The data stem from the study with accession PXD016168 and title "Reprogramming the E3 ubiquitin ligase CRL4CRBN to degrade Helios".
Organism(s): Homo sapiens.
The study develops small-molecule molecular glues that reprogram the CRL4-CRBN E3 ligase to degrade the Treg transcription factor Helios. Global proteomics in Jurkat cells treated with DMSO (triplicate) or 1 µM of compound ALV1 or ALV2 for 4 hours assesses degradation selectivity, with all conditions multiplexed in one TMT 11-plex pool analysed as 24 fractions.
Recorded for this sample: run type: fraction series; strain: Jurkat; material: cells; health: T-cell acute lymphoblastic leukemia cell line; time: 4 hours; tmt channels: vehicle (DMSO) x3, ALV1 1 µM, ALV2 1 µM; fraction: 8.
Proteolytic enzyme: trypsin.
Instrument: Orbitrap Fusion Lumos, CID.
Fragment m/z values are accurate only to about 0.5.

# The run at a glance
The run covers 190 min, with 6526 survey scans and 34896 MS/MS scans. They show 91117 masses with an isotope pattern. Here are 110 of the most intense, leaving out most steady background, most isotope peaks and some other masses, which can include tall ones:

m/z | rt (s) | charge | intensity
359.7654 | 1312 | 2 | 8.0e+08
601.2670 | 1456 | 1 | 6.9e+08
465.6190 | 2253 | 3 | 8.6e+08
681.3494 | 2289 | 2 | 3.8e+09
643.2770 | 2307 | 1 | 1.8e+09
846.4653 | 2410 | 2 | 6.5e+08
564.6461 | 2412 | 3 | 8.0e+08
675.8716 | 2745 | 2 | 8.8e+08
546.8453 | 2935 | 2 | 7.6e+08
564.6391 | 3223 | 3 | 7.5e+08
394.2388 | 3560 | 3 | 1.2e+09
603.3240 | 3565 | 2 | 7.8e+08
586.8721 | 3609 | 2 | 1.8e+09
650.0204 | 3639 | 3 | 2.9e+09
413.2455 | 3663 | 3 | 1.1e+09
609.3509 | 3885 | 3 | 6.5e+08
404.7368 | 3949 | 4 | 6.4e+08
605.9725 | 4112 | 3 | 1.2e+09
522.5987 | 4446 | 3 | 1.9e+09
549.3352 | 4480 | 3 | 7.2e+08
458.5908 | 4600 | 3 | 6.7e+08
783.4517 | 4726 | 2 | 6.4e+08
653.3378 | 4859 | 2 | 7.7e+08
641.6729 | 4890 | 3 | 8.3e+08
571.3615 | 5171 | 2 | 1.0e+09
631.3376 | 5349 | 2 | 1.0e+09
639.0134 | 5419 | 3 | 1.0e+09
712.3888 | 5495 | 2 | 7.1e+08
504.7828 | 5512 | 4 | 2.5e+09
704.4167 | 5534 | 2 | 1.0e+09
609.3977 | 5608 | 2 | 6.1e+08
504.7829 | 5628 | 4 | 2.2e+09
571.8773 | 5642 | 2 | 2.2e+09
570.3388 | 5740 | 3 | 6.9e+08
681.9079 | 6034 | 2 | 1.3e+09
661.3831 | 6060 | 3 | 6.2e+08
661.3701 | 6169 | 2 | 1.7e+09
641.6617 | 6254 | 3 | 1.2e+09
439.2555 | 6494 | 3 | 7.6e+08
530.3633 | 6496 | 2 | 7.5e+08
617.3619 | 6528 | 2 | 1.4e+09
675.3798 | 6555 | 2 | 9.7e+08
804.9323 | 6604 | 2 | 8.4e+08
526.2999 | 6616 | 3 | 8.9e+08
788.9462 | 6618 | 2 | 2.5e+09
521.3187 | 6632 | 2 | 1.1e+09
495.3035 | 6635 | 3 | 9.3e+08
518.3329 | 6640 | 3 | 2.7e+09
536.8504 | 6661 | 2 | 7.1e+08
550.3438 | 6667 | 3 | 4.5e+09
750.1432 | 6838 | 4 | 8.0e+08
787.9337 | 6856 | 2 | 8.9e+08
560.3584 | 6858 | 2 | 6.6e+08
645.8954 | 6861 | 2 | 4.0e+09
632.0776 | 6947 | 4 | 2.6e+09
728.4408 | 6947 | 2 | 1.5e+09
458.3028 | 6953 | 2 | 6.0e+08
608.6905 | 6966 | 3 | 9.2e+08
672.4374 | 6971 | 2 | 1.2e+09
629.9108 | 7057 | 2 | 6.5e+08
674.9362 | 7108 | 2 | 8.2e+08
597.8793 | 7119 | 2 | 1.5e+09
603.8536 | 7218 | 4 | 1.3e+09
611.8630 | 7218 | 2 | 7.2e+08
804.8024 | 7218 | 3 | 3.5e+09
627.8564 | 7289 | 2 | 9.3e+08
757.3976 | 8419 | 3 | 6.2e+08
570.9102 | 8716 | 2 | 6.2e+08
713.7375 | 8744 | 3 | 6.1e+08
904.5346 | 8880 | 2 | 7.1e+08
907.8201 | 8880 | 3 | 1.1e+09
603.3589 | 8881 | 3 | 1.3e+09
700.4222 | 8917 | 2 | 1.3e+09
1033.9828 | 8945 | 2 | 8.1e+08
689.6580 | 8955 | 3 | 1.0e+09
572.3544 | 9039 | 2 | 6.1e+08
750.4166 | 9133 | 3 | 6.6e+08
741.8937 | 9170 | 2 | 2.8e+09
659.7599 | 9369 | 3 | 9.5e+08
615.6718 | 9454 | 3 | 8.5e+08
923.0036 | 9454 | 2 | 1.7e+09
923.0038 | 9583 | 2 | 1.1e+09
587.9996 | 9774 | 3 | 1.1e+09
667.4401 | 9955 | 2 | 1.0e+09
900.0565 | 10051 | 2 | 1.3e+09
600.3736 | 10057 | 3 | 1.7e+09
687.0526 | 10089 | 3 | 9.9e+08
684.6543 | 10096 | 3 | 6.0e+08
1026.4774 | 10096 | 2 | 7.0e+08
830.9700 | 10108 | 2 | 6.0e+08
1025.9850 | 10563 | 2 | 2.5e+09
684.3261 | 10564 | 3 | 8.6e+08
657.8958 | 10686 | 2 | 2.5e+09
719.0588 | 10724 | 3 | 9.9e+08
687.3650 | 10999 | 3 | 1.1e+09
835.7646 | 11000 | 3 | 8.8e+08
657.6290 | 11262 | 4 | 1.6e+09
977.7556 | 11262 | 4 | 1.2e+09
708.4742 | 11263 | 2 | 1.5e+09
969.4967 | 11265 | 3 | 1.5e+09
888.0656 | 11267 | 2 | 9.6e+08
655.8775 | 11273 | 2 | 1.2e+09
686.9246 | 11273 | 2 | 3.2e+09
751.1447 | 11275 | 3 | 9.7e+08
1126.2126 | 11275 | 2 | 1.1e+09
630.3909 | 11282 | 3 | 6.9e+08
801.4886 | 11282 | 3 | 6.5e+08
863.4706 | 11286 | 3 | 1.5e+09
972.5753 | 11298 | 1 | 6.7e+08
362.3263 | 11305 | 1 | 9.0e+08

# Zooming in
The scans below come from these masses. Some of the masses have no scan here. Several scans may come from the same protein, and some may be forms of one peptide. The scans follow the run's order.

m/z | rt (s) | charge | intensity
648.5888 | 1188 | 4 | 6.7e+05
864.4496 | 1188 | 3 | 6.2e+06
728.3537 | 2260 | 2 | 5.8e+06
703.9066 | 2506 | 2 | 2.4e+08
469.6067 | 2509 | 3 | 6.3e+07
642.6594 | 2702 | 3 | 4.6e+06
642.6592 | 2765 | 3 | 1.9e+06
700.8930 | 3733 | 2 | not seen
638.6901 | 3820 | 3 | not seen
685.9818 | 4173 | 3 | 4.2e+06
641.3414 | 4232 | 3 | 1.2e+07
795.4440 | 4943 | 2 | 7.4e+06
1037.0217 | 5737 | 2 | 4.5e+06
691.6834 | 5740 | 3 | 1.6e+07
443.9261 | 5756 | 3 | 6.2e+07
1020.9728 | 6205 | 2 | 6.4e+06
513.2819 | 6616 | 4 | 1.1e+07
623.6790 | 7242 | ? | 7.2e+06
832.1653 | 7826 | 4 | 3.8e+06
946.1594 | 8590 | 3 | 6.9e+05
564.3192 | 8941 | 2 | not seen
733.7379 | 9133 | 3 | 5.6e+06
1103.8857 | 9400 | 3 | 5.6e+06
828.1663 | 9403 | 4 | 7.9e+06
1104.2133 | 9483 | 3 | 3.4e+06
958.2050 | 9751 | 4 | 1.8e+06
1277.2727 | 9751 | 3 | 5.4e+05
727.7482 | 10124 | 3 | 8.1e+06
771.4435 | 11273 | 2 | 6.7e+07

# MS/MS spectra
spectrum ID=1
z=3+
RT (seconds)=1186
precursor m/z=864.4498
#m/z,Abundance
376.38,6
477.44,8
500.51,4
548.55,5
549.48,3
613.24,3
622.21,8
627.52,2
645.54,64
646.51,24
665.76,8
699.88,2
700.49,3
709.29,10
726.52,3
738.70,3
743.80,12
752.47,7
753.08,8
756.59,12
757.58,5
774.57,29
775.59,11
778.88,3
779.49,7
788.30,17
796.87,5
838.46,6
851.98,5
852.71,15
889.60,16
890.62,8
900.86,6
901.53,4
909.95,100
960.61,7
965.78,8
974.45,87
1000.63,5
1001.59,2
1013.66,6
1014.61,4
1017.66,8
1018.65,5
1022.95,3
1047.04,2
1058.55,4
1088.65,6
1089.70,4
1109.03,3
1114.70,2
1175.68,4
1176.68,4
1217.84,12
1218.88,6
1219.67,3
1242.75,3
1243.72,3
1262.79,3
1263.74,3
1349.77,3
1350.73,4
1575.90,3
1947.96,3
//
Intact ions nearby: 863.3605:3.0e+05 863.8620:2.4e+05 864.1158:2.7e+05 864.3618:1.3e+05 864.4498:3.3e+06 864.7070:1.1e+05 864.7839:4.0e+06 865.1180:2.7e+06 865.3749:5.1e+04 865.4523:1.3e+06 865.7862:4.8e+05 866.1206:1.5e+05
Sequences that fit:
#1 [TMT6plex]-RNPETSVTQSSSAQDEPATK[TMT6plex] (confidence 0.99)
Source protein: Pre-mRNA-splicing factor CWC22 homolog (CWC22, Q9HCG8)
Labelled peaks: 376.38 y_1, 477.44 y_2, 548.55 y_3, 645.54 y_4, 774.57 y_5, 889.60 y_6, 1017.66 y_7, 1088.65 y_8, 1175.68 y_9, 1262.79 y_10, 1349.77 y_11, 500.51 b_2, 726.52 b_4, 1013.66 b_7, 1114.70 b_8, 1242.75 b_9, 622.21 b_9(2+), 665.76 b_10(2+), 709.29 b_11(2+), 752.47 b_12(2+), 788.30 b_13(2+), 851.98 b_14(2+), 974.45 b_16(2+), 627.52 y_4-H2O, 756.59 y_5-H2O, 1000.63 y_7-NH3, 743.80 b_12-H2O(2+) or b_12-NH3(2+), 549.48 y_3 isotope, 646.51 y_4 isotope, 775.59 y_5 isotope, 890.62 y_6 isotope, 1001.59 y_7-NH3 isotope, 1014.61 b_7 isotope, 1018.65 y_7 isotope, 1089.70 y_8 isotope, 1176.68 y_9 isotope, 1243.72 b_9 isotope, 1263.74 y_10 isotope

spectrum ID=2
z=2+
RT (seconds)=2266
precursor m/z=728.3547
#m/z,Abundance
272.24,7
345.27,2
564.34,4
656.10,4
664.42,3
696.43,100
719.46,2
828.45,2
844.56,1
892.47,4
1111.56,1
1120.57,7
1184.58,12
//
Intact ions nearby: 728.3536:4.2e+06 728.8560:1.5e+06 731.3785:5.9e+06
Sequences that fit:
#1 [TMT6plex]-DM[Oxidation]GITEYEPR (confidence 0.90)
Source protein: Transcription initiation factor TFIID subunit 9B (TAF9B, Q9HBM6) (or a close relative)
Labelled peaks: 272.24 y_2, 564.34 y_4, 1111.56 y_9, 345.27 b_1, 892.47 b_6, 1184.58 b_8, 719.46 parent-H2O(2+)

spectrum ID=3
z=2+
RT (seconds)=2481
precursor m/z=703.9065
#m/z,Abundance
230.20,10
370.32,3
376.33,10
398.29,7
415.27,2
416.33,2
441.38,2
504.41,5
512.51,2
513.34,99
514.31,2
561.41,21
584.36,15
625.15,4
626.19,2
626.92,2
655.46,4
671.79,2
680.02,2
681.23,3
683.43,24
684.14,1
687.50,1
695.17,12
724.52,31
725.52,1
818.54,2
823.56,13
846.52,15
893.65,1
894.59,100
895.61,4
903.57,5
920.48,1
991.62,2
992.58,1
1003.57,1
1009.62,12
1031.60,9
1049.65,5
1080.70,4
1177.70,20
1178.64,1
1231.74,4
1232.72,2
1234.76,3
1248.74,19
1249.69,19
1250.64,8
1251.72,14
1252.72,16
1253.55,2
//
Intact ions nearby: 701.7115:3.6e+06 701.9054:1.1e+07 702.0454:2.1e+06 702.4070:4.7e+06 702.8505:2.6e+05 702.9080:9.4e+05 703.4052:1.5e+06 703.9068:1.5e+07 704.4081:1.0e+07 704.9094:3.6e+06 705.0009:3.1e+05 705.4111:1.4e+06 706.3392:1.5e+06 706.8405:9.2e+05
Sequences that fit:
#1 [TMT6plex]-PADAVYGQK[TMT6plex] (confidence 0.99)
Source protein: Ras GTPase-activating protein-binding protein 1 (G3BP1, Q13283)
Labelled peaks: 376.33 y_1, 504.41 y_2, 561.41 y_3, 724.52 y_4, 823.56 y_5, 894.59 y_6, 1009.62 y_7, 1080.70 y_8, 398.29 b_2, 513.34 b_3, 584.36 b_4, 683.43 b_5, 846.52 b_6, 903.57 b_7, 1031.60 b_8, 991.62 y_7-H2O, 370.32 a_2, 655.46 a_5, 695.17 parent-H2O(2+), 514.31 b_3 isotope, 725.52 y_4 isotope, 895.61 y_6 isotope

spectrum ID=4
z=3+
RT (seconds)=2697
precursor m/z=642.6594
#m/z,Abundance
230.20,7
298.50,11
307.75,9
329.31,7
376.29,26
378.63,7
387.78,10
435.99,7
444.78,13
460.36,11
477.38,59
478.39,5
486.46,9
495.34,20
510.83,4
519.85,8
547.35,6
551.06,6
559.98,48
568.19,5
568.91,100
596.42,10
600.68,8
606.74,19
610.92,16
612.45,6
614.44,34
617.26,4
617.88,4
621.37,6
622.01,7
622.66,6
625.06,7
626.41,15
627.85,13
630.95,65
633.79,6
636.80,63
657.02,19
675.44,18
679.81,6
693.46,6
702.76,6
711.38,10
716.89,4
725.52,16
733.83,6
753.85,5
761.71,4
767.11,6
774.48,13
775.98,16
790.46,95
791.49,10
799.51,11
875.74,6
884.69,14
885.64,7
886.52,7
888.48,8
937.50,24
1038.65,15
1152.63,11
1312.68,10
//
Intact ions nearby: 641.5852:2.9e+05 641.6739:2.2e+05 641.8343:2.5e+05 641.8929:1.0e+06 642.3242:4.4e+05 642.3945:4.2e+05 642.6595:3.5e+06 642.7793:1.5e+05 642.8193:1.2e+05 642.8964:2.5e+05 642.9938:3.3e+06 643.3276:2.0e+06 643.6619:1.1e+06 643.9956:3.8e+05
Sequences that fit:
#1 [TMT6plex]-VMSQN[Deamidated]FTNC[Carbamidomethyl]HTK[TMT6plex] (confidence 0.99)
Source protein: Ras GTPase-activating protein-binding protein 1 (G3BP1, Q13283)
Labelled peaks: 376.29 y_1, 477.38 y_2, 614.44 y_3, 307.75 y_3(2+), 774.48 y_4, 387.78 y_4(2+), 888.48 y_5, 444.78 y_5(2+), 495.34 y_6(2+), 568.91 y_7(2+), 626.41 y_8(2+), 733.83 y_10(2+), 799.51 y_11(2+), 329.31 b_1, 547.35 b_3, 675.44 b_4, 790.46 b_5, 937.50 b_6, 1038.65 b_7, 519.85 b_7(2+), 1152.63 b_8, 1312.68 b_9, 657.02 b_9(2+), 725.52 b_10(2+), 775.98 b_11(2+), 596.42 y_3-H2O, 486.46 y_6-H2O(2+), 559.98 y_7-H2O(2+), 510.83 b_7-H2O(2+), 636.80 parent-H2O(3+), 478.39 y_2 isotope, 791.49 b_5 isotope

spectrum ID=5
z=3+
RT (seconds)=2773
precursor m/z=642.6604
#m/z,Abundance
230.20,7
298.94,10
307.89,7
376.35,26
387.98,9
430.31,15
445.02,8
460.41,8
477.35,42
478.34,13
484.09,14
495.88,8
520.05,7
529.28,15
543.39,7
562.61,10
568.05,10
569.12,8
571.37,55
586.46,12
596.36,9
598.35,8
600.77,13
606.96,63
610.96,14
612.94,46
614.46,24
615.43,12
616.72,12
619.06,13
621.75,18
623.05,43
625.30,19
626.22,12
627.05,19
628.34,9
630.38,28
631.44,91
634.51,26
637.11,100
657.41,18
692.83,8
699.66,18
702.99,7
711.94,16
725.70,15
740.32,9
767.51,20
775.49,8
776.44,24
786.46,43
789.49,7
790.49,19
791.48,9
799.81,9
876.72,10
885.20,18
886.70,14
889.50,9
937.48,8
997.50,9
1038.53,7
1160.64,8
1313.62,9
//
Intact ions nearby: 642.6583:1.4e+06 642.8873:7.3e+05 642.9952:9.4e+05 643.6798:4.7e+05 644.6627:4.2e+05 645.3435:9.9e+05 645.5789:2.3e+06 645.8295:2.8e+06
Same precursor as scan 4. Recurring here: scan 4's b_7(2+), y_1, y_2, y_3, y_3(2+), y_4(2+), y_5(2+) and y_11(2+).
Sequences that fit:
#1 [TMT6plex]-VMSQN[Deamidated]FTNC[Carbamidomethyl]HTK[TMT6plex] (confidence 0.65)
#2 [TMT6plex]-VMSQNFTN[Deamidated]C[Carbamidomethyl]HTK[TMT6plex] (confidence 0.30)
The fragments leave the site open.
Source protein: Ras GTPase-activating protein-binding protein 1 (G3BP1, Q13283)
Labelled peaks (first sequence): 376.35 y_1, 477.35 y_2, 614.46 y_3, 307.89 y_3(2+), 387.98 y_4(2+), 445.02 y_5(2+), 799.81 y_11(2+), 790.49 b_5, 937.48 b_6, 1038.53 b_7, 520.05 b_7(2+), 596.36 y_3-H2O, 529.28 b_3-H2O, 568.05 b_8-H2O(2+), 725.70 b_10(2+) or y_10-NH3(2+), 637.11 parent-H2O(3+), 478.34 y_2 isotope, 615.43 y_3 isotope, 791.48 b_5 isotope

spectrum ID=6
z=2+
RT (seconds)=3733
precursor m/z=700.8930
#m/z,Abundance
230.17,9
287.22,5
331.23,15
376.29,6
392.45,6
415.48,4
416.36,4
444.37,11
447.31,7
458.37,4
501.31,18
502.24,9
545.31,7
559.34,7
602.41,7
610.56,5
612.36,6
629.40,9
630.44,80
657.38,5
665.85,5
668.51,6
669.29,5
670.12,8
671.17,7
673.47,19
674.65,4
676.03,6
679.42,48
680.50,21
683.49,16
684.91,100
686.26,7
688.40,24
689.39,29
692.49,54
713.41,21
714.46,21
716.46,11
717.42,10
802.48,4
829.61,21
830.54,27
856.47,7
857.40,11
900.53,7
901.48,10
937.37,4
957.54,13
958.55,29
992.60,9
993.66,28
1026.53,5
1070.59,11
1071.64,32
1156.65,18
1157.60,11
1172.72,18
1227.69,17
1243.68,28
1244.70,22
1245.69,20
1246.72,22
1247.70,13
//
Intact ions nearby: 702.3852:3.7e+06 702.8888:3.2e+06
Sequences that fit:
#1 [TMT6plex]-TITGNIYYAR (confidence 0.99)
Source protein: Protein FAM83D (FAM83D, Q9H4H8)
Labelled peaks: 856.47 y_7, 957.54 y_8, 1070.59 y_9, 331.23 b_1, 444.37 b_2, 545.31 b_3, 602.41 b_4, 716.46 b_5, 829.61 b_6, 992.60 b_7, 688.40 a_5

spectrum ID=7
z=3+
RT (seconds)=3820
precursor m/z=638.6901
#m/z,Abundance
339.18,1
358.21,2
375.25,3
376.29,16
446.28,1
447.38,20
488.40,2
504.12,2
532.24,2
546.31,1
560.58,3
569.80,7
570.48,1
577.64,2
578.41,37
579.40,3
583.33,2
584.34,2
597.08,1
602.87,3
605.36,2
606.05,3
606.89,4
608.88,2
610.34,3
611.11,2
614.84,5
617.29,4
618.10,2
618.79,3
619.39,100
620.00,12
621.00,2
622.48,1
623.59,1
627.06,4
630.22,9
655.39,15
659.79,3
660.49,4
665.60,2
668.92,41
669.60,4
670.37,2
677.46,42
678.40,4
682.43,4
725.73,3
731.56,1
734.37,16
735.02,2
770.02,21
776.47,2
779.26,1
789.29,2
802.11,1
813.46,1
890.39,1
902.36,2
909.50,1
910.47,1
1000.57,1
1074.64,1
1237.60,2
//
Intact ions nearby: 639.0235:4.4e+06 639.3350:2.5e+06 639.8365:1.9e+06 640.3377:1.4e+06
Sequences that fit:
#1 [TMT6plex]-QPEAPGTNNVVMAK[TMT6plex] (confidence 0.99)
Source protein: Rab proteins geranylgeranyltransferase component A 2 (CHML, P26374)
Labelled peaks: 376.29 y_1, 447.38 y_2, 578.41 y_3, 677.46 y_4, 776.47 y_5, 630.22 y_10(2+), 358.21 b_1, 655.39 b_4, 569.80 b_9(2+), 1237.60 b_10, 619.39 b_10(2+), 668.92 b_11(2+), 610.34 b_10-H2O(2+), 734.37 b_12(2+) or b_5-H2O, 770.02 b_13(2+) or y_13-H2O(2+), 579.40 y_3 isotope, 678.40 y_4 isotope

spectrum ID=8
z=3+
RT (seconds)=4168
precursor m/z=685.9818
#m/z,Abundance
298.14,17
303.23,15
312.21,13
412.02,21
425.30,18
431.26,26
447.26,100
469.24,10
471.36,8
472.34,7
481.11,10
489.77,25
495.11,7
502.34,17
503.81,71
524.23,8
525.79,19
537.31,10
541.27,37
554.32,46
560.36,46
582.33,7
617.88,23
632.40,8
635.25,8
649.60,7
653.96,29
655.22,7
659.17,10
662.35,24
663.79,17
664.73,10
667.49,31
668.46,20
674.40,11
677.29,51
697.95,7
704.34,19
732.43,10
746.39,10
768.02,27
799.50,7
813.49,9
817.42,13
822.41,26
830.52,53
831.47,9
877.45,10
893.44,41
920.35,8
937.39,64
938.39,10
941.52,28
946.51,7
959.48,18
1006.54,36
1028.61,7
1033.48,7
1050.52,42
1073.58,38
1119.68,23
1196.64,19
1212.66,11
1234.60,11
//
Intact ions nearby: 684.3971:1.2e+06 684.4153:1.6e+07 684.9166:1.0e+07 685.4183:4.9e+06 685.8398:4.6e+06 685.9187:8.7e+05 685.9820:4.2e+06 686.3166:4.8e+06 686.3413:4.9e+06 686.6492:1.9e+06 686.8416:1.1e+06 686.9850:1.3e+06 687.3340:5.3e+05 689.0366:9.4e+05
Sequences that fit:
#1 [TMT6plex]-ELC[Carbamidomethyl]NM[Oxidation]ILDC[Carbamidomethyl]C[Carbamidomethyl]AQQR (confidence 0.99)
Source protein: Pre-mRNA-splicing factor CWC22 homolog (CWC22, Q9HCG8)
Labelled peaks: 303.23 y_2, 431.26 y_3, 502.34 y_4, 662.35 y_5, 822.41 y_6, 937.39 y_7, 469.24 y_7(2+), 1050.52 y_8, 525.79 y_8(2+), 582.33 y_9(2+), 632.40 b_3, 746.39 b_4, 893.44 b_5, 447.26 b_5(2+), 1006.54 b_6, 503.81 b_6(2+), 1119.68 b_7, 560.36 b_7(2+), 1234.60 b_8, 617.88 b_8(2+), 697.95 b_9(2+), 813.49 b_11(2+), 877.45 b_12(2+), 941.52 b_13(2+), 920.35 y_7-NH3, 1033.48 y_8-NH3, 938.39 y_7 isotope

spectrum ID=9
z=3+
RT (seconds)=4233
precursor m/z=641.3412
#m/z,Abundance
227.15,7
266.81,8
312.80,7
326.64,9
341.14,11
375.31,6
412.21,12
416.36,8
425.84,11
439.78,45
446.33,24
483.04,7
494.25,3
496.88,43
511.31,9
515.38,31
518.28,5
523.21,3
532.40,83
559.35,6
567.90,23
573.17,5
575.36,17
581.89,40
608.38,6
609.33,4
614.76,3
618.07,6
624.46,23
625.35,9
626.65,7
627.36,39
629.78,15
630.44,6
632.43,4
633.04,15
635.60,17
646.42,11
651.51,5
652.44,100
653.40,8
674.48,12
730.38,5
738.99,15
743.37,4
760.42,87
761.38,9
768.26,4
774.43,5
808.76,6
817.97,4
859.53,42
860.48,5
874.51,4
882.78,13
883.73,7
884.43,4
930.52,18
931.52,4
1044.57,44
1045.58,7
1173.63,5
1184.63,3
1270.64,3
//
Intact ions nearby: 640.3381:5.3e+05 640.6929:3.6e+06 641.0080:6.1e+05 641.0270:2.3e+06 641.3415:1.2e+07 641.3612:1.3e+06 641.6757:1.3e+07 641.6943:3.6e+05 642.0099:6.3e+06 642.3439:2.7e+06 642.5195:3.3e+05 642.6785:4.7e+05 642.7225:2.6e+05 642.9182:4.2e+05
Sequences that fit:
#1 [TMT6plex]-WVHPENAVNAEASLR (confidence 0.99)
Source protein: Probable JmjC domain-containing histone demethylation protein 2C (JMJD1C, Q15652)
Labelled peaks: 375.31 y_3, 446.33 y_4, 575.36 y_5, 646.42 y_6, 760.42 y_7, 859.53 y_8, 930.52 y_9, 1044.57 y_10, 1173.63 y_11, 1270.64 y_12, 416.36 b_1, 515.38 b_2, 652.44 b_3, 326.64 b_3(2+), 439.78 b_5(2+), 496.88 b_6(2+), 532.40 b_7(2+), 581.89 b_8(2+), 674.48 b_10(2+), 738.99 b_11(2+), 774.43 b_12(2+), 817.97 b_13(2+), 874.51 b_14(2+), 629.78 b_9-H2O(2+), 624.46 a_3, 653.40 b_3 isotope, 761.38 y_7 isotope, 931.52 y_9 isotope

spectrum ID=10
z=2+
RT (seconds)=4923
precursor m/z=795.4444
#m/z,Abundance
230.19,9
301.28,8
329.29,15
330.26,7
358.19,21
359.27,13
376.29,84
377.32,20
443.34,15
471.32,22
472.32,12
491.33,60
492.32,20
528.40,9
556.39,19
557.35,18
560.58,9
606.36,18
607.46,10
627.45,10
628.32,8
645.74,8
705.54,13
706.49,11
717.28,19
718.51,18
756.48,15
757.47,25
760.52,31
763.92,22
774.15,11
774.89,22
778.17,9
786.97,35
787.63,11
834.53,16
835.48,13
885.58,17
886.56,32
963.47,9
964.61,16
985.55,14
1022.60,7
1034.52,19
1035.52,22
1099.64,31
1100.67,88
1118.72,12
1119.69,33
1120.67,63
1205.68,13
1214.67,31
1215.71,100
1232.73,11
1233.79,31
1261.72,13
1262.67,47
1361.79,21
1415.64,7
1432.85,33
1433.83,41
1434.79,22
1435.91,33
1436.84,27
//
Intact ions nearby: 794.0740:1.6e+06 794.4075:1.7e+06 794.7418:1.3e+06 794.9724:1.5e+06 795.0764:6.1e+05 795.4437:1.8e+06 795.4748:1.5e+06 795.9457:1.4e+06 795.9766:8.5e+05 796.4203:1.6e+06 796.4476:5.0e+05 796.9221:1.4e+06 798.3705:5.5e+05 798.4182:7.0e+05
Sequences that fit:
#1 [TMT6plex]-VGGLAEEVDDK[TMT6plex] (confidence 0.99)
Source protein: Peptidyl-prolyl cis-trans isomerase E (PPIE, Q9UNP9)
Labelled peaks: 376.29 y_1, 491.33 y_2, 606.36 y_3, 705.54 y_4, 834.53 y_5, 963.47 y_6, 1034.52 y_7, 1261.72 y_10, 329.29 b_1, 443.34 b_3, 556.39 b_4, 627.45 b_5, 756.48 b_6, 885.58 b_7, 1099.64 b_9, 1214.67 b_10, 301.28 a_1, 528.40 a_4, 358.19 a_2 or y_1-H2O, 377.32 y_1 isotope, 492.32 y_2 isotope

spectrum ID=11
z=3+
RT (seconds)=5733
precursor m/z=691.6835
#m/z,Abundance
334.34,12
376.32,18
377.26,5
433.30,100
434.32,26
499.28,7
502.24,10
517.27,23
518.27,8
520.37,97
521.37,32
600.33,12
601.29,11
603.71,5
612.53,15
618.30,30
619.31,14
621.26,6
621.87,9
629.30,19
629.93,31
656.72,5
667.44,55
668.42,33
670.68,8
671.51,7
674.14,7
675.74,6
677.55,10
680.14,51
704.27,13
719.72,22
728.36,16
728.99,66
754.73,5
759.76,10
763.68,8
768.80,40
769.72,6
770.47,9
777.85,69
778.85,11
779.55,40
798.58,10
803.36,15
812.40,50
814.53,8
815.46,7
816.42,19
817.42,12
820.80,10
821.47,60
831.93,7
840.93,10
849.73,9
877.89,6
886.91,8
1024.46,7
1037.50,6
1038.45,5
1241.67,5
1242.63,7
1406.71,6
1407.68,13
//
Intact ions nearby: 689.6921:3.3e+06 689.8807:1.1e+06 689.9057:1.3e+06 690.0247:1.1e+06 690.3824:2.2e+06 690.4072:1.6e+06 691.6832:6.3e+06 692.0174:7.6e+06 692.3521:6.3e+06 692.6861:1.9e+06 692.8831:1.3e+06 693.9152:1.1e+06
Sequences that fit:
#1 TAESQTPTPSATSFFSGK[TMT6plex] (confidence 0.99)
Source protein: Double-stranded RNA-specific adenosine deaminase (ADAR, P55265)
Labelled peaks: 376.32 y_1, 433.30 y_2, 520.37 y_3, 667.44 y_4, 334.34 y_4(2+), 814.53 y_5, 629.30 y_10(2+), 680.14 y_11(2+), 728.36 y_12(2+), 886.91 y_15(2+), 517.27 b_5, 618.30 b_6, 816.42 b_8, 1406.71 b_14, 704.27 b_14(2+), 777.85 b_15(2+), 820.80 b_16(2+), 849.73 b_17(2+), 499.28 b_5-H2O, 600.33 b_6-H2O, 1241.67 b_13-H2O, 1242.63 b_13-NH3, 377.26 y_1 isotope, 434.32 y_2 isotope, 518.27 b_5 isotope, 521.37 y_3 isotope, 619.31 b_6 isotope, 817.42 b_8 isotope

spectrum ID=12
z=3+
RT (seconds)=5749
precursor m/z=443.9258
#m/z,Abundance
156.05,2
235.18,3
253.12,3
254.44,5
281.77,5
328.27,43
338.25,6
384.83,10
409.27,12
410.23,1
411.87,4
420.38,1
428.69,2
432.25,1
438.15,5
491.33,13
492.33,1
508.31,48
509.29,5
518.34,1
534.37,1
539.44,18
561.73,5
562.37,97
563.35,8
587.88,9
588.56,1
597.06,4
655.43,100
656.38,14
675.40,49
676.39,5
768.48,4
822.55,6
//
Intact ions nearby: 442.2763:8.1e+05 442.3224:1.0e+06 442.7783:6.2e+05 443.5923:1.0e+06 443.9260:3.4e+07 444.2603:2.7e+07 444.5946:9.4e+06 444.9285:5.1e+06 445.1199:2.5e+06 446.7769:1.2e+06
Sequences that fit:
#1 [TMT6plex]-FNALFVRPH (confidence 0.99)
Source protein: Cytoplasmic dynein 1 heavy chain 1 (DYNC1H1, Q14204)
Labelled peaks: 253.12 y_2, 409.27 y_3, 508.31 y_4, 655.43 y_5, 328.27 y_5(2+), 768.48 y_6, 384.83 y_6(2+), 491.33 b_2, 562.37 b_3, 281.77 b_3(2+), 675.40 b_4, 338.25 b_4(2+), 822.55 b_5, 539.44 b_7(2+), 587.88 b_8(2+), 235.18 y_2-H2O, 438.15 parent-H2O(3+), 410.23 y_3 isotope, 492.33 b_2 isotope, 509.29 y_4 isotope, 563.35 b_3 isotope, 656.38 y_5 isotope, 676.39 b_4 isotope

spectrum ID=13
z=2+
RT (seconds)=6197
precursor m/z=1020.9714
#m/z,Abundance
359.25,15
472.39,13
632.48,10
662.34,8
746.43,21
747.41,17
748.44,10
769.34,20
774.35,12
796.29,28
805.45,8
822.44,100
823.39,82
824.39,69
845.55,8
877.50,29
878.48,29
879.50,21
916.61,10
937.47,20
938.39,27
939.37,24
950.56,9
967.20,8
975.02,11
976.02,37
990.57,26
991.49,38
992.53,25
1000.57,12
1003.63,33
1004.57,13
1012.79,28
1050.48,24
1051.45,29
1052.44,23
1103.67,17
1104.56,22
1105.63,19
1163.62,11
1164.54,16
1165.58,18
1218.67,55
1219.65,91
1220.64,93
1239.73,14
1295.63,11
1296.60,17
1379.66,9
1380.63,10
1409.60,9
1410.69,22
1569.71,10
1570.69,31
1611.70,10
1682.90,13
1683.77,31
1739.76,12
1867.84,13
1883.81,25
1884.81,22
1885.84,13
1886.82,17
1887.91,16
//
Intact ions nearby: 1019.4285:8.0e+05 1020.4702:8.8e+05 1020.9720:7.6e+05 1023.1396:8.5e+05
Compared with scan 8, this peptide measures about 15.00 Da lighter. The peaks in common include that scan's b_3, y_5, y_6, y_7 and y_8. Shifted by that mass: scan 8's b_5 to 878.48, b_6 to 991.49, b_7 to 1104.56, b_8 to 1219.65.
Sequences that fit:
#1 [TMT6plex]-ELC[Carbamidomethyl]N[Deamidated]MILDC[Carbamidomethyl]C[Carbamidomethyl]AQQR (confidence 0.65)
#2 [TMT6plex]-ELC[Carbamidomethyl]NMILDC[Carbamidomethyl]C[Carbamidomethyl]AQQR picked at isotope +1 (confidence 0.10)
#3 [TMT6plex]-ELC[Carbamidomethyl]NMILDC[Carbamidomethyl]C[Carbamidomethyl]AQ[Deamidated]QR (confidence 0.05)
#4 [TMT6plex]-ELC[Carbamidomethyl]NMILDC[Carbamidomethyl]C[Carbamidomethyl]AQQ[Deamidated]R (confidence 0.05)
The extra dalton could be deamidation or an isotope peak.
Source protein: Pre-mRNA-splicing factor CWC22 homolog (CWC22, Q9HCG8)
Labelled peaks (first sequence): 662.34 y_5, 822.44 y_6, 937.47 y_7, 1050.48 y_8, 1163.62 y_9, 1409.60 y_11, 1569.71 y_12, 1682.90 y_13, 359.25 b_1, 472.39 b_2, 632.48 b_3, 747.41 b_4, 878.48 b_5, 991.49 b_6, 1104.56 b_7, 1219.65 b_8, 1379.66 b_9, 748.44 b_4 isotope, 992.53 b_6 isotope, 1105.63 b_7 isotope

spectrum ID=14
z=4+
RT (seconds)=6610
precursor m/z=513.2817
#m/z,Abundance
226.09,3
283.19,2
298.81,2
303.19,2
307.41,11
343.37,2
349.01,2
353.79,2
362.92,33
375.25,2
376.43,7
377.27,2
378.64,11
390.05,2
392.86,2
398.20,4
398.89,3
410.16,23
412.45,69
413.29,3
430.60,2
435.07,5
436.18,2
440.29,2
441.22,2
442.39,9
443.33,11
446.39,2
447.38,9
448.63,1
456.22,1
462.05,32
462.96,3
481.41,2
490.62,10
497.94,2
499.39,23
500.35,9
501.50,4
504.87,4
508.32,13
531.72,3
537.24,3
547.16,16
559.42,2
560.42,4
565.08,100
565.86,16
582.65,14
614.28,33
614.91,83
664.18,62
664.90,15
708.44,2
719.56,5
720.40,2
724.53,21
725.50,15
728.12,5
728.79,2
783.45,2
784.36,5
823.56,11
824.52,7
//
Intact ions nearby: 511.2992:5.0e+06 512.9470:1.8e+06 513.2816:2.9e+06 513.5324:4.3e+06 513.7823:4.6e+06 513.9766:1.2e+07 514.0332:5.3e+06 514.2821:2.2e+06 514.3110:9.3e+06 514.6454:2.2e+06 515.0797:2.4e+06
Sequences that fit:
#1 [TMT6plex]-IVGPQVVIFC[Carbamidomethyl]MHHQR (confidence 0.99)
Source protein: DNA topoisomerase 2-binding protein 1 (TOPBP1, Q92547)
Labelled peaks: 440.29 y_3, 508.32 y_7(2+), 565.08 y_8(2+), 614.28 y_9(2+), 410.16 y_9(3+), 664.18 y_10(2+), 443.33 y_10(3+), 728.12 y_11(2+), 442.39 b_2, 499.39 b_3, 724.53 b_5, 362.92 b_5(2+), 823.56 b_6, 412.45 b_6(2+), 462.05 b_7(2+), 500.35 b_3 isotope, 824.52 b_6 isotope

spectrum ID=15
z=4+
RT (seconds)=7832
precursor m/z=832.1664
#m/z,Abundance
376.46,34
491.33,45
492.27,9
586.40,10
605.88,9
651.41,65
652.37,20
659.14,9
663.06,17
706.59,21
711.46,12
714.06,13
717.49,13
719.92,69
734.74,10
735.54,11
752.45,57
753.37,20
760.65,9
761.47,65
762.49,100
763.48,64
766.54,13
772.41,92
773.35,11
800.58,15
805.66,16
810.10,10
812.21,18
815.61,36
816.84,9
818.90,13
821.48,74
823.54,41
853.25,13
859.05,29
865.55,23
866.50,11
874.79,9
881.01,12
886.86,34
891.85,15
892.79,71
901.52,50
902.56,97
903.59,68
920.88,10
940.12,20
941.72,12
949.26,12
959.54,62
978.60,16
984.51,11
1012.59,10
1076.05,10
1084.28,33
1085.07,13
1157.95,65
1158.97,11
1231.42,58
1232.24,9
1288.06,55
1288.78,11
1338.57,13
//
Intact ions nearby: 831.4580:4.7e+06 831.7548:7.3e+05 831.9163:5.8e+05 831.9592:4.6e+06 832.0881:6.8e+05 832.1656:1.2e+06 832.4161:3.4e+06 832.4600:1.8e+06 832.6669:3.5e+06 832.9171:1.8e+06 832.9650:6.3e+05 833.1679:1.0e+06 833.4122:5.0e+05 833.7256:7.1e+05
Sequences that fit:
#1 [TMT6plex]-HTGPGLLSM[Oxidation]ANSGPNTNGSQFFLTC[Carbamidomethyl]DK[TMT6plex] (confidence 0.99)
Source protein: Peptidyl-prolyl cis-trans isomerase E (PPIE, Q9UNP9)
Labelled peaks: 376.46 y_1, 491.33 y_2, 651.41 y_3, 752.45 y_4, 865.55 y_5, 1012.59 y_6, 881.01 y_13(2+), 605.88 b_10(2+), 663.06 b_11(2+), 706.59 b_12(2+), 1084.28 b_20(2+), 1157.95 b_21(2+), 1231.42 b_22(2+), 1288.06 b_23(2+), 1338.57 b_24(2+), 492.27 y_2 isotope, 652.37 y_3 isotope, 753.37 y_4 isotope, 866.50 y_5 isotope

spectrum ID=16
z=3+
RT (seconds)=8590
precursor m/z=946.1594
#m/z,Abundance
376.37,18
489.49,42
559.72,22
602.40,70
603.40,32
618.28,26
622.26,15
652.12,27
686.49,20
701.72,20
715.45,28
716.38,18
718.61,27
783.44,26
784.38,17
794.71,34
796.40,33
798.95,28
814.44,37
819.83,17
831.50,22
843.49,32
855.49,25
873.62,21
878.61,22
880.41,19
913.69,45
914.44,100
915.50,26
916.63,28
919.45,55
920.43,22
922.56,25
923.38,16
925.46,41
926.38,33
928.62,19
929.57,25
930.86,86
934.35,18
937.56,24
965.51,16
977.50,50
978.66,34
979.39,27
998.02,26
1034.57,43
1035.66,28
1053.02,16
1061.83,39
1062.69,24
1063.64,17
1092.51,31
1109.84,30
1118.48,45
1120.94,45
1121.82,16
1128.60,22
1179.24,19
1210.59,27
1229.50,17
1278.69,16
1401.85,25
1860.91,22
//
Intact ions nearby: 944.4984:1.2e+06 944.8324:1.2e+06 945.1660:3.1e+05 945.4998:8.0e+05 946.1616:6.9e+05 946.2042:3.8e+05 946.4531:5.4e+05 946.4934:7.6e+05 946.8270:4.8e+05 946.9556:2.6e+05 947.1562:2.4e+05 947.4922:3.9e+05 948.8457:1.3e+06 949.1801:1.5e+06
Sequences that fit:
#1 [TMT6plex]-YTQPSLPSQAVWSQGPPPPPPYGR (confidence 0.90)
Source protein: Atrophin-1 (ATN1, P54259)
Labelled peaks: 686.49 y_6, 783.44 y_7, 880.41 y_8, 977.50 y_9, 489.49 y_9(2+), 1034.57 y_10, 718.61 y_13(2+), 622.26 b_3, 919.45 b_6, 1401.85 b_11, 794.71 b_12(2+), 930.86 b_15(2+), 979.39 b_16(2+), 784.38 y_7 isotope, 920.43 b_6 isotope, 978.66 y_9 isotope, 1035.66 y_10 isotope

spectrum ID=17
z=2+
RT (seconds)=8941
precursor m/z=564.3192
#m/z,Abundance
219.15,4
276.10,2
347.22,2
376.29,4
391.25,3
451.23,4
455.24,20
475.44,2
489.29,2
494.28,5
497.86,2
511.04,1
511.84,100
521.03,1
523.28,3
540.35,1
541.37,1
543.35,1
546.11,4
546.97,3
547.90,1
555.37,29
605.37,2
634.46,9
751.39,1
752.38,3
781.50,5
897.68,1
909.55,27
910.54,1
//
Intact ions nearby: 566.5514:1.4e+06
Sequences that fit:
#1 [TMT6plex]-QYIFQLS (confidence 0.98)
Source protein: DNA topoisomerase 2-binding protein 1 (TOPBP1, Q92547)
Labelled peaks: 219.15 y_2, 347.22 y_3, 494.28 y_4, 634.46 b_3, 781.50 b_4, 909.55 b_5, 752.38 y_6-H2O, 555.37 parent-H2O(2+), 910.54 b_5 isotope

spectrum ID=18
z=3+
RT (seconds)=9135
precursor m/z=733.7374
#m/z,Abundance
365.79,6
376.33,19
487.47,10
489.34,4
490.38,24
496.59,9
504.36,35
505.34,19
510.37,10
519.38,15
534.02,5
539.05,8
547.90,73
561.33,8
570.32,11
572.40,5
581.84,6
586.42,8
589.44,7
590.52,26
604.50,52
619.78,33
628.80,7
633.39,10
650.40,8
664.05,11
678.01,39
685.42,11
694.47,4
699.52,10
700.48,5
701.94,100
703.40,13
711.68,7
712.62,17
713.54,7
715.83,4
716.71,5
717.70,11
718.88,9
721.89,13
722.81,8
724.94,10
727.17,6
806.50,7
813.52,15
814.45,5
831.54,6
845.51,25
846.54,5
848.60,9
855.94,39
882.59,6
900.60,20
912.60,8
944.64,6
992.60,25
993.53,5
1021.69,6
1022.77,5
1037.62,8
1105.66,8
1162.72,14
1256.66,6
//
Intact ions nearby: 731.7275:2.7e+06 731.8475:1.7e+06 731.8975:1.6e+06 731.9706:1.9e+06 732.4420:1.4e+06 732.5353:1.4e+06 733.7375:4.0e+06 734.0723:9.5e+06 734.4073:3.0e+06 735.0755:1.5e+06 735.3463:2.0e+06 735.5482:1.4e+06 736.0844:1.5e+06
Sequences that fit:
#1 [TMT6plex]-GLWLNSHGLFDPEQK[TMT6plex] (confidence 0.99)
Source protein: DNA-directed DNA/RNA polymerase mu (POLM, Q9NP87)
Labelled peaks: 376.33 y_1, 504.36 y_2, 633.39 y_3, 365.79 y_4(2+), 845.51 y_5, 992.60 y_6, 1105.66 y_7, 1162.72 y_8, 581.84 y_8(2+), 650.40 y_9(2+), 586.42 b_3, 699.52 b_4, 813.52 b_5, 900.60 b_6, 1037.62 b_7, 519.38 b_7(2+), 547.90 b_8(2+), 604.50 b_9(2+), 678.01 b_10(2+), 848.60 b_13(2+), 912.60 b_14(2+), 882.59 b_6-H2O, 510.37 b_7-H2O(2+), 539.05 b_8-H2O(2+) or y_12(3+), 700.48 b_4 isotope, 814.45 b_5 isotope, 846.54 y_5 isotope, 993.53 y_6 isotope

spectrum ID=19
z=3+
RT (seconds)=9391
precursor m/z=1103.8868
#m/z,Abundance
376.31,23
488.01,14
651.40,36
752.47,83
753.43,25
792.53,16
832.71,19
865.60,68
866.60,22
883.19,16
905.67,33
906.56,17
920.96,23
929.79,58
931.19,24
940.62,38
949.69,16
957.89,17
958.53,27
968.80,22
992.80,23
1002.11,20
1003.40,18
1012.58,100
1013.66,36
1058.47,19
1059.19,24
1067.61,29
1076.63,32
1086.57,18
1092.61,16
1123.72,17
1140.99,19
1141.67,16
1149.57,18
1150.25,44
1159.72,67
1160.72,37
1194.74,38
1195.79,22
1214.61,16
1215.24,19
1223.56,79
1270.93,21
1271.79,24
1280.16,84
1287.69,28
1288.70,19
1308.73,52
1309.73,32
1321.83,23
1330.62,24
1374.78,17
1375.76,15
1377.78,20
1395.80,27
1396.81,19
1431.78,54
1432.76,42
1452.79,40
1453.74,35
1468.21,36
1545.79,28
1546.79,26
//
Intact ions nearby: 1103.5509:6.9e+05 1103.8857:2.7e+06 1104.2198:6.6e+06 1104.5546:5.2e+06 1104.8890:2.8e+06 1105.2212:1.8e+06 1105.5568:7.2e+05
Relative to scan 15, this peptide measures about 16.00 Da lighter. The peaks in common include that scan's y_1, y_3, y_4, y_5 and y_6. Shifted by that mass, divided by the ion's charge: scan 15's b_21(2+) to 1149.57, b_22(2+) to 1223.56, b_24(2+) to 1330.62.
Sequences that fit:
#1 [TMT6plex]-HTGPGLLSMANSGPNTNGSQFFLTC[Carbamidomethyl]DK[TMT6plex] (confidence 0.99)
Source protein: Peptidyl-prolyl cis-trans isomerase E (PPIE, Q9UNP9)
Labelled peaks: 376.31 y_1, 651.40 y_3, 752.47 y_4, 865.60 y_5, 1012.58 y_6, 1287.69 y_8, 1374.78 y_9, 1431.78 y_10, 1545.79 y_11, 929.79 y_14(2+), 957.89 y_15(2+), 1058.47 y_17(2+), 792.53 b_6, 905.67 b_7, 1123.72 b_9, 1194.74 b_10, 1308.73 b_11, 1395.80 b_12, 1452.79 b_13, 832.71 b_15(2+), 883.19 b_16(2+), 968.80 b_18(2+), 1149.57 b_21(2+), 1223.56 b_22(2+), 1330.62 b_24(2+), 1141.67 y_7-H2O, 1377.78 b_12-H2O, 931.19 b_17-H2O(2+), 1270.93 b_23-H2O(2+), 1159.72 y_7 or y_19(2+), 753.43 y_4 isotope, 866.60 y_5 isotope, 906.56 b_7 isotope, 1013.66 y_6 isotope, 1195.79 b_10 isotope, 1288.70 y_8 isotope, 1309.73 b_11 isotope, 1375.76 y_9 isotope, 1396.81 b_12 isotope, 1432.76 y_10 isotope, 1453.74 b_13 isotope, 1546.79 y_11 isotope

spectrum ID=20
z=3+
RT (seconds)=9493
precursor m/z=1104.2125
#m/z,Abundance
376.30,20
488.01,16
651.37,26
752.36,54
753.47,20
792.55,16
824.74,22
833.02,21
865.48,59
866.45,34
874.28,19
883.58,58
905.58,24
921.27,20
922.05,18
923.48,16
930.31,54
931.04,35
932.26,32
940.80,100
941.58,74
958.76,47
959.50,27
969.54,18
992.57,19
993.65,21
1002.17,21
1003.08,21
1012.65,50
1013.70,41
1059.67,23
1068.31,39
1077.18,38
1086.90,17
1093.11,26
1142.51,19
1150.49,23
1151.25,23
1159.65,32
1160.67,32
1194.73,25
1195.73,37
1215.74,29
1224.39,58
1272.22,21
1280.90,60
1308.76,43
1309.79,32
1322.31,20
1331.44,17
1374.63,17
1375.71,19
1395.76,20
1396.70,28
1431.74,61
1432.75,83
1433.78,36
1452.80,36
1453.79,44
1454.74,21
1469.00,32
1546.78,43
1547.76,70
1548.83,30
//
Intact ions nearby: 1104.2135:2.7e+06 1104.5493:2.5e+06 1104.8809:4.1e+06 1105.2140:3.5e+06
Sequences that fit:
#1 [TMT6plex]-HTGPGLLSMANSGPNTN[Deamidated]GSQFFLTC[Carbamidomethyl]DK[TMT6plex] (confidence 0.45)
#2 [TMT6plex]-HTGPGLLSMANSGPN[Deamidated]TNGSQFFLTC[Carbamidomethyl]DK[TMT6plex] (confidence 0.30)
#3 [TMT6plex]-HTGPGLLSMAN[Deamidated]SGPNTNGSQFFLTC[Carbamidomethyl]DK[TMT6plex] (confidence 0.10)
#4 something else (confidence 0.15)
The fragments leave the site open.
Source protein: Peptidyl-prolyl cis-trans isomerase E (PPIE, Q9UNP9)
Labelled peaks (first sequence): 376.30 y_1, 651.37 y_3, 752.36 y_4, 865.48 y_5, 1159.65 y_7, 1374.63 y_9, 1431.74 y_10, 1546.78 y_11, 930.31 y_14(2+), 958.76 y_15(2+), 1002.17 y_16(2+), 792.55 b_6, 905.58 b_7, 992.57 b_8, 1194.73 b_10, 1308.76 b_11, 1395.76 b_12, 1452.80 b_13, 940.80 b_17(2+), 1150.49 b_21(2+), 1151.25 y_19-H2O(2+), 1012.65 y_6 or b_19(2+), 753.47 y_4 isotope, 866.45 y_5 isotope, 1309.79 b_11 isotope

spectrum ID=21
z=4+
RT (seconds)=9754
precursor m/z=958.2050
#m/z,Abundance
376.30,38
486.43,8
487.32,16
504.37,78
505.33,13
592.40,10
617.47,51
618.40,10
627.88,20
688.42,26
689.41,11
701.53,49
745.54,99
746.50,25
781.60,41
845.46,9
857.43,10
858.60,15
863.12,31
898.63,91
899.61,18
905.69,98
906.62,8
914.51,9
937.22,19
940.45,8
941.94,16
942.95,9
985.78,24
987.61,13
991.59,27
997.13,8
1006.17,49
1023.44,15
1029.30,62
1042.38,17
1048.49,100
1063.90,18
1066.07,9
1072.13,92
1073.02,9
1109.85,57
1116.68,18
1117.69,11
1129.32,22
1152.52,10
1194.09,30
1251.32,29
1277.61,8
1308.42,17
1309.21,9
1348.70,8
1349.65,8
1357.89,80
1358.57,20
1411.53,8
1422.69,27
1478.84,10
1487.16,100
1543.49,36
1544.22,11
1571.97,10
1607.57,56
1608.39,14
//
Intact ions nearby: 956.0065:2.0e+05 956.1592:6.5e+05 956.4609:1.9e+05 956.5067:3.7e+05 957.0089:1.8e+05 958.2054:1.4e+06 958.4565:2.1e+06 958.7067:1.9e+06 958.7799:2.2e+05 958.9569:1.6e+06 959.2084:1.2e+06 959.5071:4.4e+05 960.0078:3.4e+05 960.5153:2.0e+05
Sequences that fit:
#1 [TMT6plex]-DETIQHTEAFC[Carbamidomethyl]YASQDMEDNVEEIGALQK[TMT6plex] (confidence 0.99)
Source protein: Rab proteins geranylgeranyltransferase component A 2 (CHML, P26374)
Labelled peaks: 376.30 y_1, 504.37 y_2, 617.47 y_3, 745.54 y_5, 858.60 y_6, 987.61 y_7, 1116.68 y_8, 1048.49 y_25(3+), 592.40 b_8(2+), 627.88 b_9(2+), 701.53 b_10(2+), 781.60 b_11(2+), 863.12 b_12(2+), 898.63 b_13(2+), 941.94 b_14(2+), 1006.17 b_15(2+), 1063.90 b_16(2+), 1129.32 b_17(2+), 1251.32 b_19(2+), 1308.42 b_20(2+), 1357.89 b_21(2+), 1543.49 b_24(2+), 1607.57 b_26(2+), 486.43 y_2-H2O, 487.32 y_2-NH3, 997.13 b_15-H2O(2+), 1348.70 b_21-H2O(2+), 688.42 b_4 or y_4, 1571.97 y_25(2+) or b_25(2+), 505.33 y_2 isotope, 618.40 y_3 isotope, 746.50 y_5 isotope, 1117.69 y_8 isotope

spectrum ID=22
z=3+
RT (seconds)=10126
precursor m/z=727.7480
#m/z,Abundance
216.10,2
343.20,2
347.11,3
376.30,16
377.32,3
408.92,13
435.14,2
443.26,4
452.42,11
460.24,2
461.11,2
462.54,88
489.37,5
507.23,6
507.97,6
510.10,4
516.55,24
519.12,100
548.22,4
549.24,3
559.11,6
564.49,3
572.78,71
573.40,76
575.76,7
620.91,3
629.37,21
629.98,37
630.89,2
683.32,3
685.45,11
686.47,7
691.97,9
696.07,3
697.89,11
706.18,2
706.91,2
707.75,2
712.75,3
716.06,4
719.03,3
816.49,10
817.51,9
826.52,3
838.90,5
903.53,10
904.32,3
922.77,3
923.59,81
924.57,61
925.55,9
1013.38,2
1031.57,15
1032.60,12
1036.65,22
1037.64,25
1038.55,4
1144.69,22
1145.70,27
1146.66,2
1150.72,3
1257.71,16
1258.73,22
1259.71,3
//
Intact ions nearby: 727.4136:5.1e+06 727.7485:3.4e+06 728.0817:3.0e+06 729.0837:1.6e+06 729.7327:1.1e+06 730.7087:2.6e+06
Sequences that fit: unknown

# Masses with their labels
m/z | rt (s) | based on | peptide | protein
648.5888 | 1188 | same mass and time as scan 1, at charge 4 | [TMT6plex]-RNPETSVTQSSSAQDEPATK[TMT6plex] | CWC22
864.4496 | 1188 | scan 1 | [TMT6plex]-RNPETSVTQSSSAQDEPATK[TMT6plex] | CWC22
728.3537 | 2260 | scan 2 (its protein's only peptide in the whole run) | [TMT6plex]-DM[Oxidation]GITEYEPR | TAF9B (or a close relative) (rests on one peptide)
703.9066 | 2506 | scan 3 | [TMT6plex]-PADAVYGQK[TMT6plex] | G3BP1
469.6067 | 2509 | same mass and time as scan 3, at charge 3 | [TMT6plex]-PADAVYGQK[TMT6plex] | G3BP1
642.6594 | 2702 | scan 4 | [TMT6plex]-VMSQN[Deamidated]FTNC[Carbamidomethyl]HTK[TMT6plex] | G3BP1
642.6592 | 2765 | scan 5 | [TMT6plex]-VMSQN[Deamidated]FTNC[Carbamidomethyl]HTK[TMT6plex] (site uncertain) | G3BP1
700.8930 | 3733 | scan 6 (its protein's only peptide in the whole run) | [TMT6plex]-TITGNIYYAR | FAM83D (rests on one peptide)
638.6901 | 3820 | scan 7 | [TMT6plex]-QPEAPGTNNVVMAK[TMT6plex] | CHML
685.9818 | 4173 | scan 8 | [TMT6plex]-ELC[Carbamidomethyl]NM[Oxidation]ILDC[Carbamidomethyl]C[Carbamidomethyl]AQQR | CWC22
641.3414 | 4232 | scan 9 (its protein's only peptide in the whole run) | [TMT6plex]-WVHPENAVNAEASLR | JMJD1C (rests on one peptide)
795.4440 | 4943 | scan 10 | [TMT6plex]-VGGLAEEVDDK[TMT6plex] | PPIE
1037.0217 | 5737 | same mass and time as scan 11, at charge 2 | TAESQTPTPSATSFFSGK[TMT6plex] | ADAR
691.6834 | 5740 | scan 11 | TAESQTPTPSATSFFSGK[TMT6plex] | ADAR
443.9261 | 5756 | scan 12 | [TMT6plex]-FNALFVRPH | DYNC1H1
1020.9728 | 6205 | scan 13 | [TMT6plex]-ELC[Carbamidomethyl]N[Deamidated]MILDC[Carbamidomethyl]C[Carbamidomethyl]AQQR (uncertain) | CWC22
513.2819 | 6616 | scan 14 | [TMT6plex]-IVGPQVVIFC[Carbamidomethyl]MHHQR | TOPBP1
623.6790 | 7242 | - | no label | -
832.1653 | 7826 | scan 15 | [TMT6plex]-HTGPGLLSM[Oxidation]ANSGPNTNGSQFFLTC[Carbamidomethyl]DK[TMT6plex] | PPIE
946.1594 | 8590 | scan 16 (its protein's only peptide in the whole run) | [TMT6plex]-YTQPSLPSQAVWSQGPPPPPPYGR | ATN1 (rests on one peptide)
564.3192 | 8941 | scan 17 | [TMT6plex]-QYIFQLS | TOPBP1
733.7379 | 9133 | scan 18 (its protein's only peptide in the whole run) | [TMT6plex]-GLWLNSHGLFDPEQK[TMT6plex] | POLM (rests on one peptide)
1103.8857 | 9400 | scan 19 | [TMT6plex]-HTGPGLLSMANSGPNTNGSQFFLTC[Carbamidomethyl]DK[TMT6plex] | PPIE
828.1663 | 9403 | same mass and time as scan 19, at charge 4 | [TMT6plex]-HTGPGLLSMANSGPNTNGSQFFLTC[Carbamidomethyl]DK[TMT6plex] | PPIE
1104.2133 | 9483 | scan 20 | [TMT6plex]-HTGPGLLSMANSGPNTN[Deamidated]GSQFFLTC[Carbamidomethyl]DK[TMT6plex] (site uncertain) | PPIE
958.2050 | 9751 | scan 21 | [TMT6plex]-DETIQHTEAFC[Carbamidomethyl]YASQDMEDNVEEIGALQK[TMT6plex] | CHML
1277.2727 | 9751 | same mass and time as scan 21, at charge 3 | [TMT6plex]-DETIQHTEAFC[Carbamidomethyl]YASQDMEDNVEEIGALQK[TMT6plex] | CHML
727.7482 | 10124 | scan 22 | no label | -
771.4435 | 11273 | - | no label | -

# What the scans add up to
- Scans 1, 8 and 13: 2 peptides of Pre-mRNA-splicing factor CWC22 homolog (CWC22, Q9HCG8). These scans cover residues 97-116 and 488-501 of its 908 residues.
- Scans 3, 4 and 5: 2 peptides of Ras GTPase-activating protein-binding protein 1 (G3BP1, Q13283). These scans cover residues 51-59 and 65-76 of its 466 residues.
- Scans 7 and 21: 2 peptides of Rab proteins geranylgeranyltransferase component A 2 (CHML, P26374). These scans cover residues 93-121 and 624-637 of its 656 residues.
- Scans 10, 15, 19 and 20: 2 peptides of Peptidyl-prolyl cis-trans isomerase E (PPIE, Q9UNP9). These scans cover residues 10-20 and 228-254 of its 301 residues.
- Scans 14 and 17: 2 peptides of DNA topoisomerase 2-binding protein 1 (TOPBP1, Q92547). These scans cover residues 78-92 and 1267-1273 of its 1522 residues.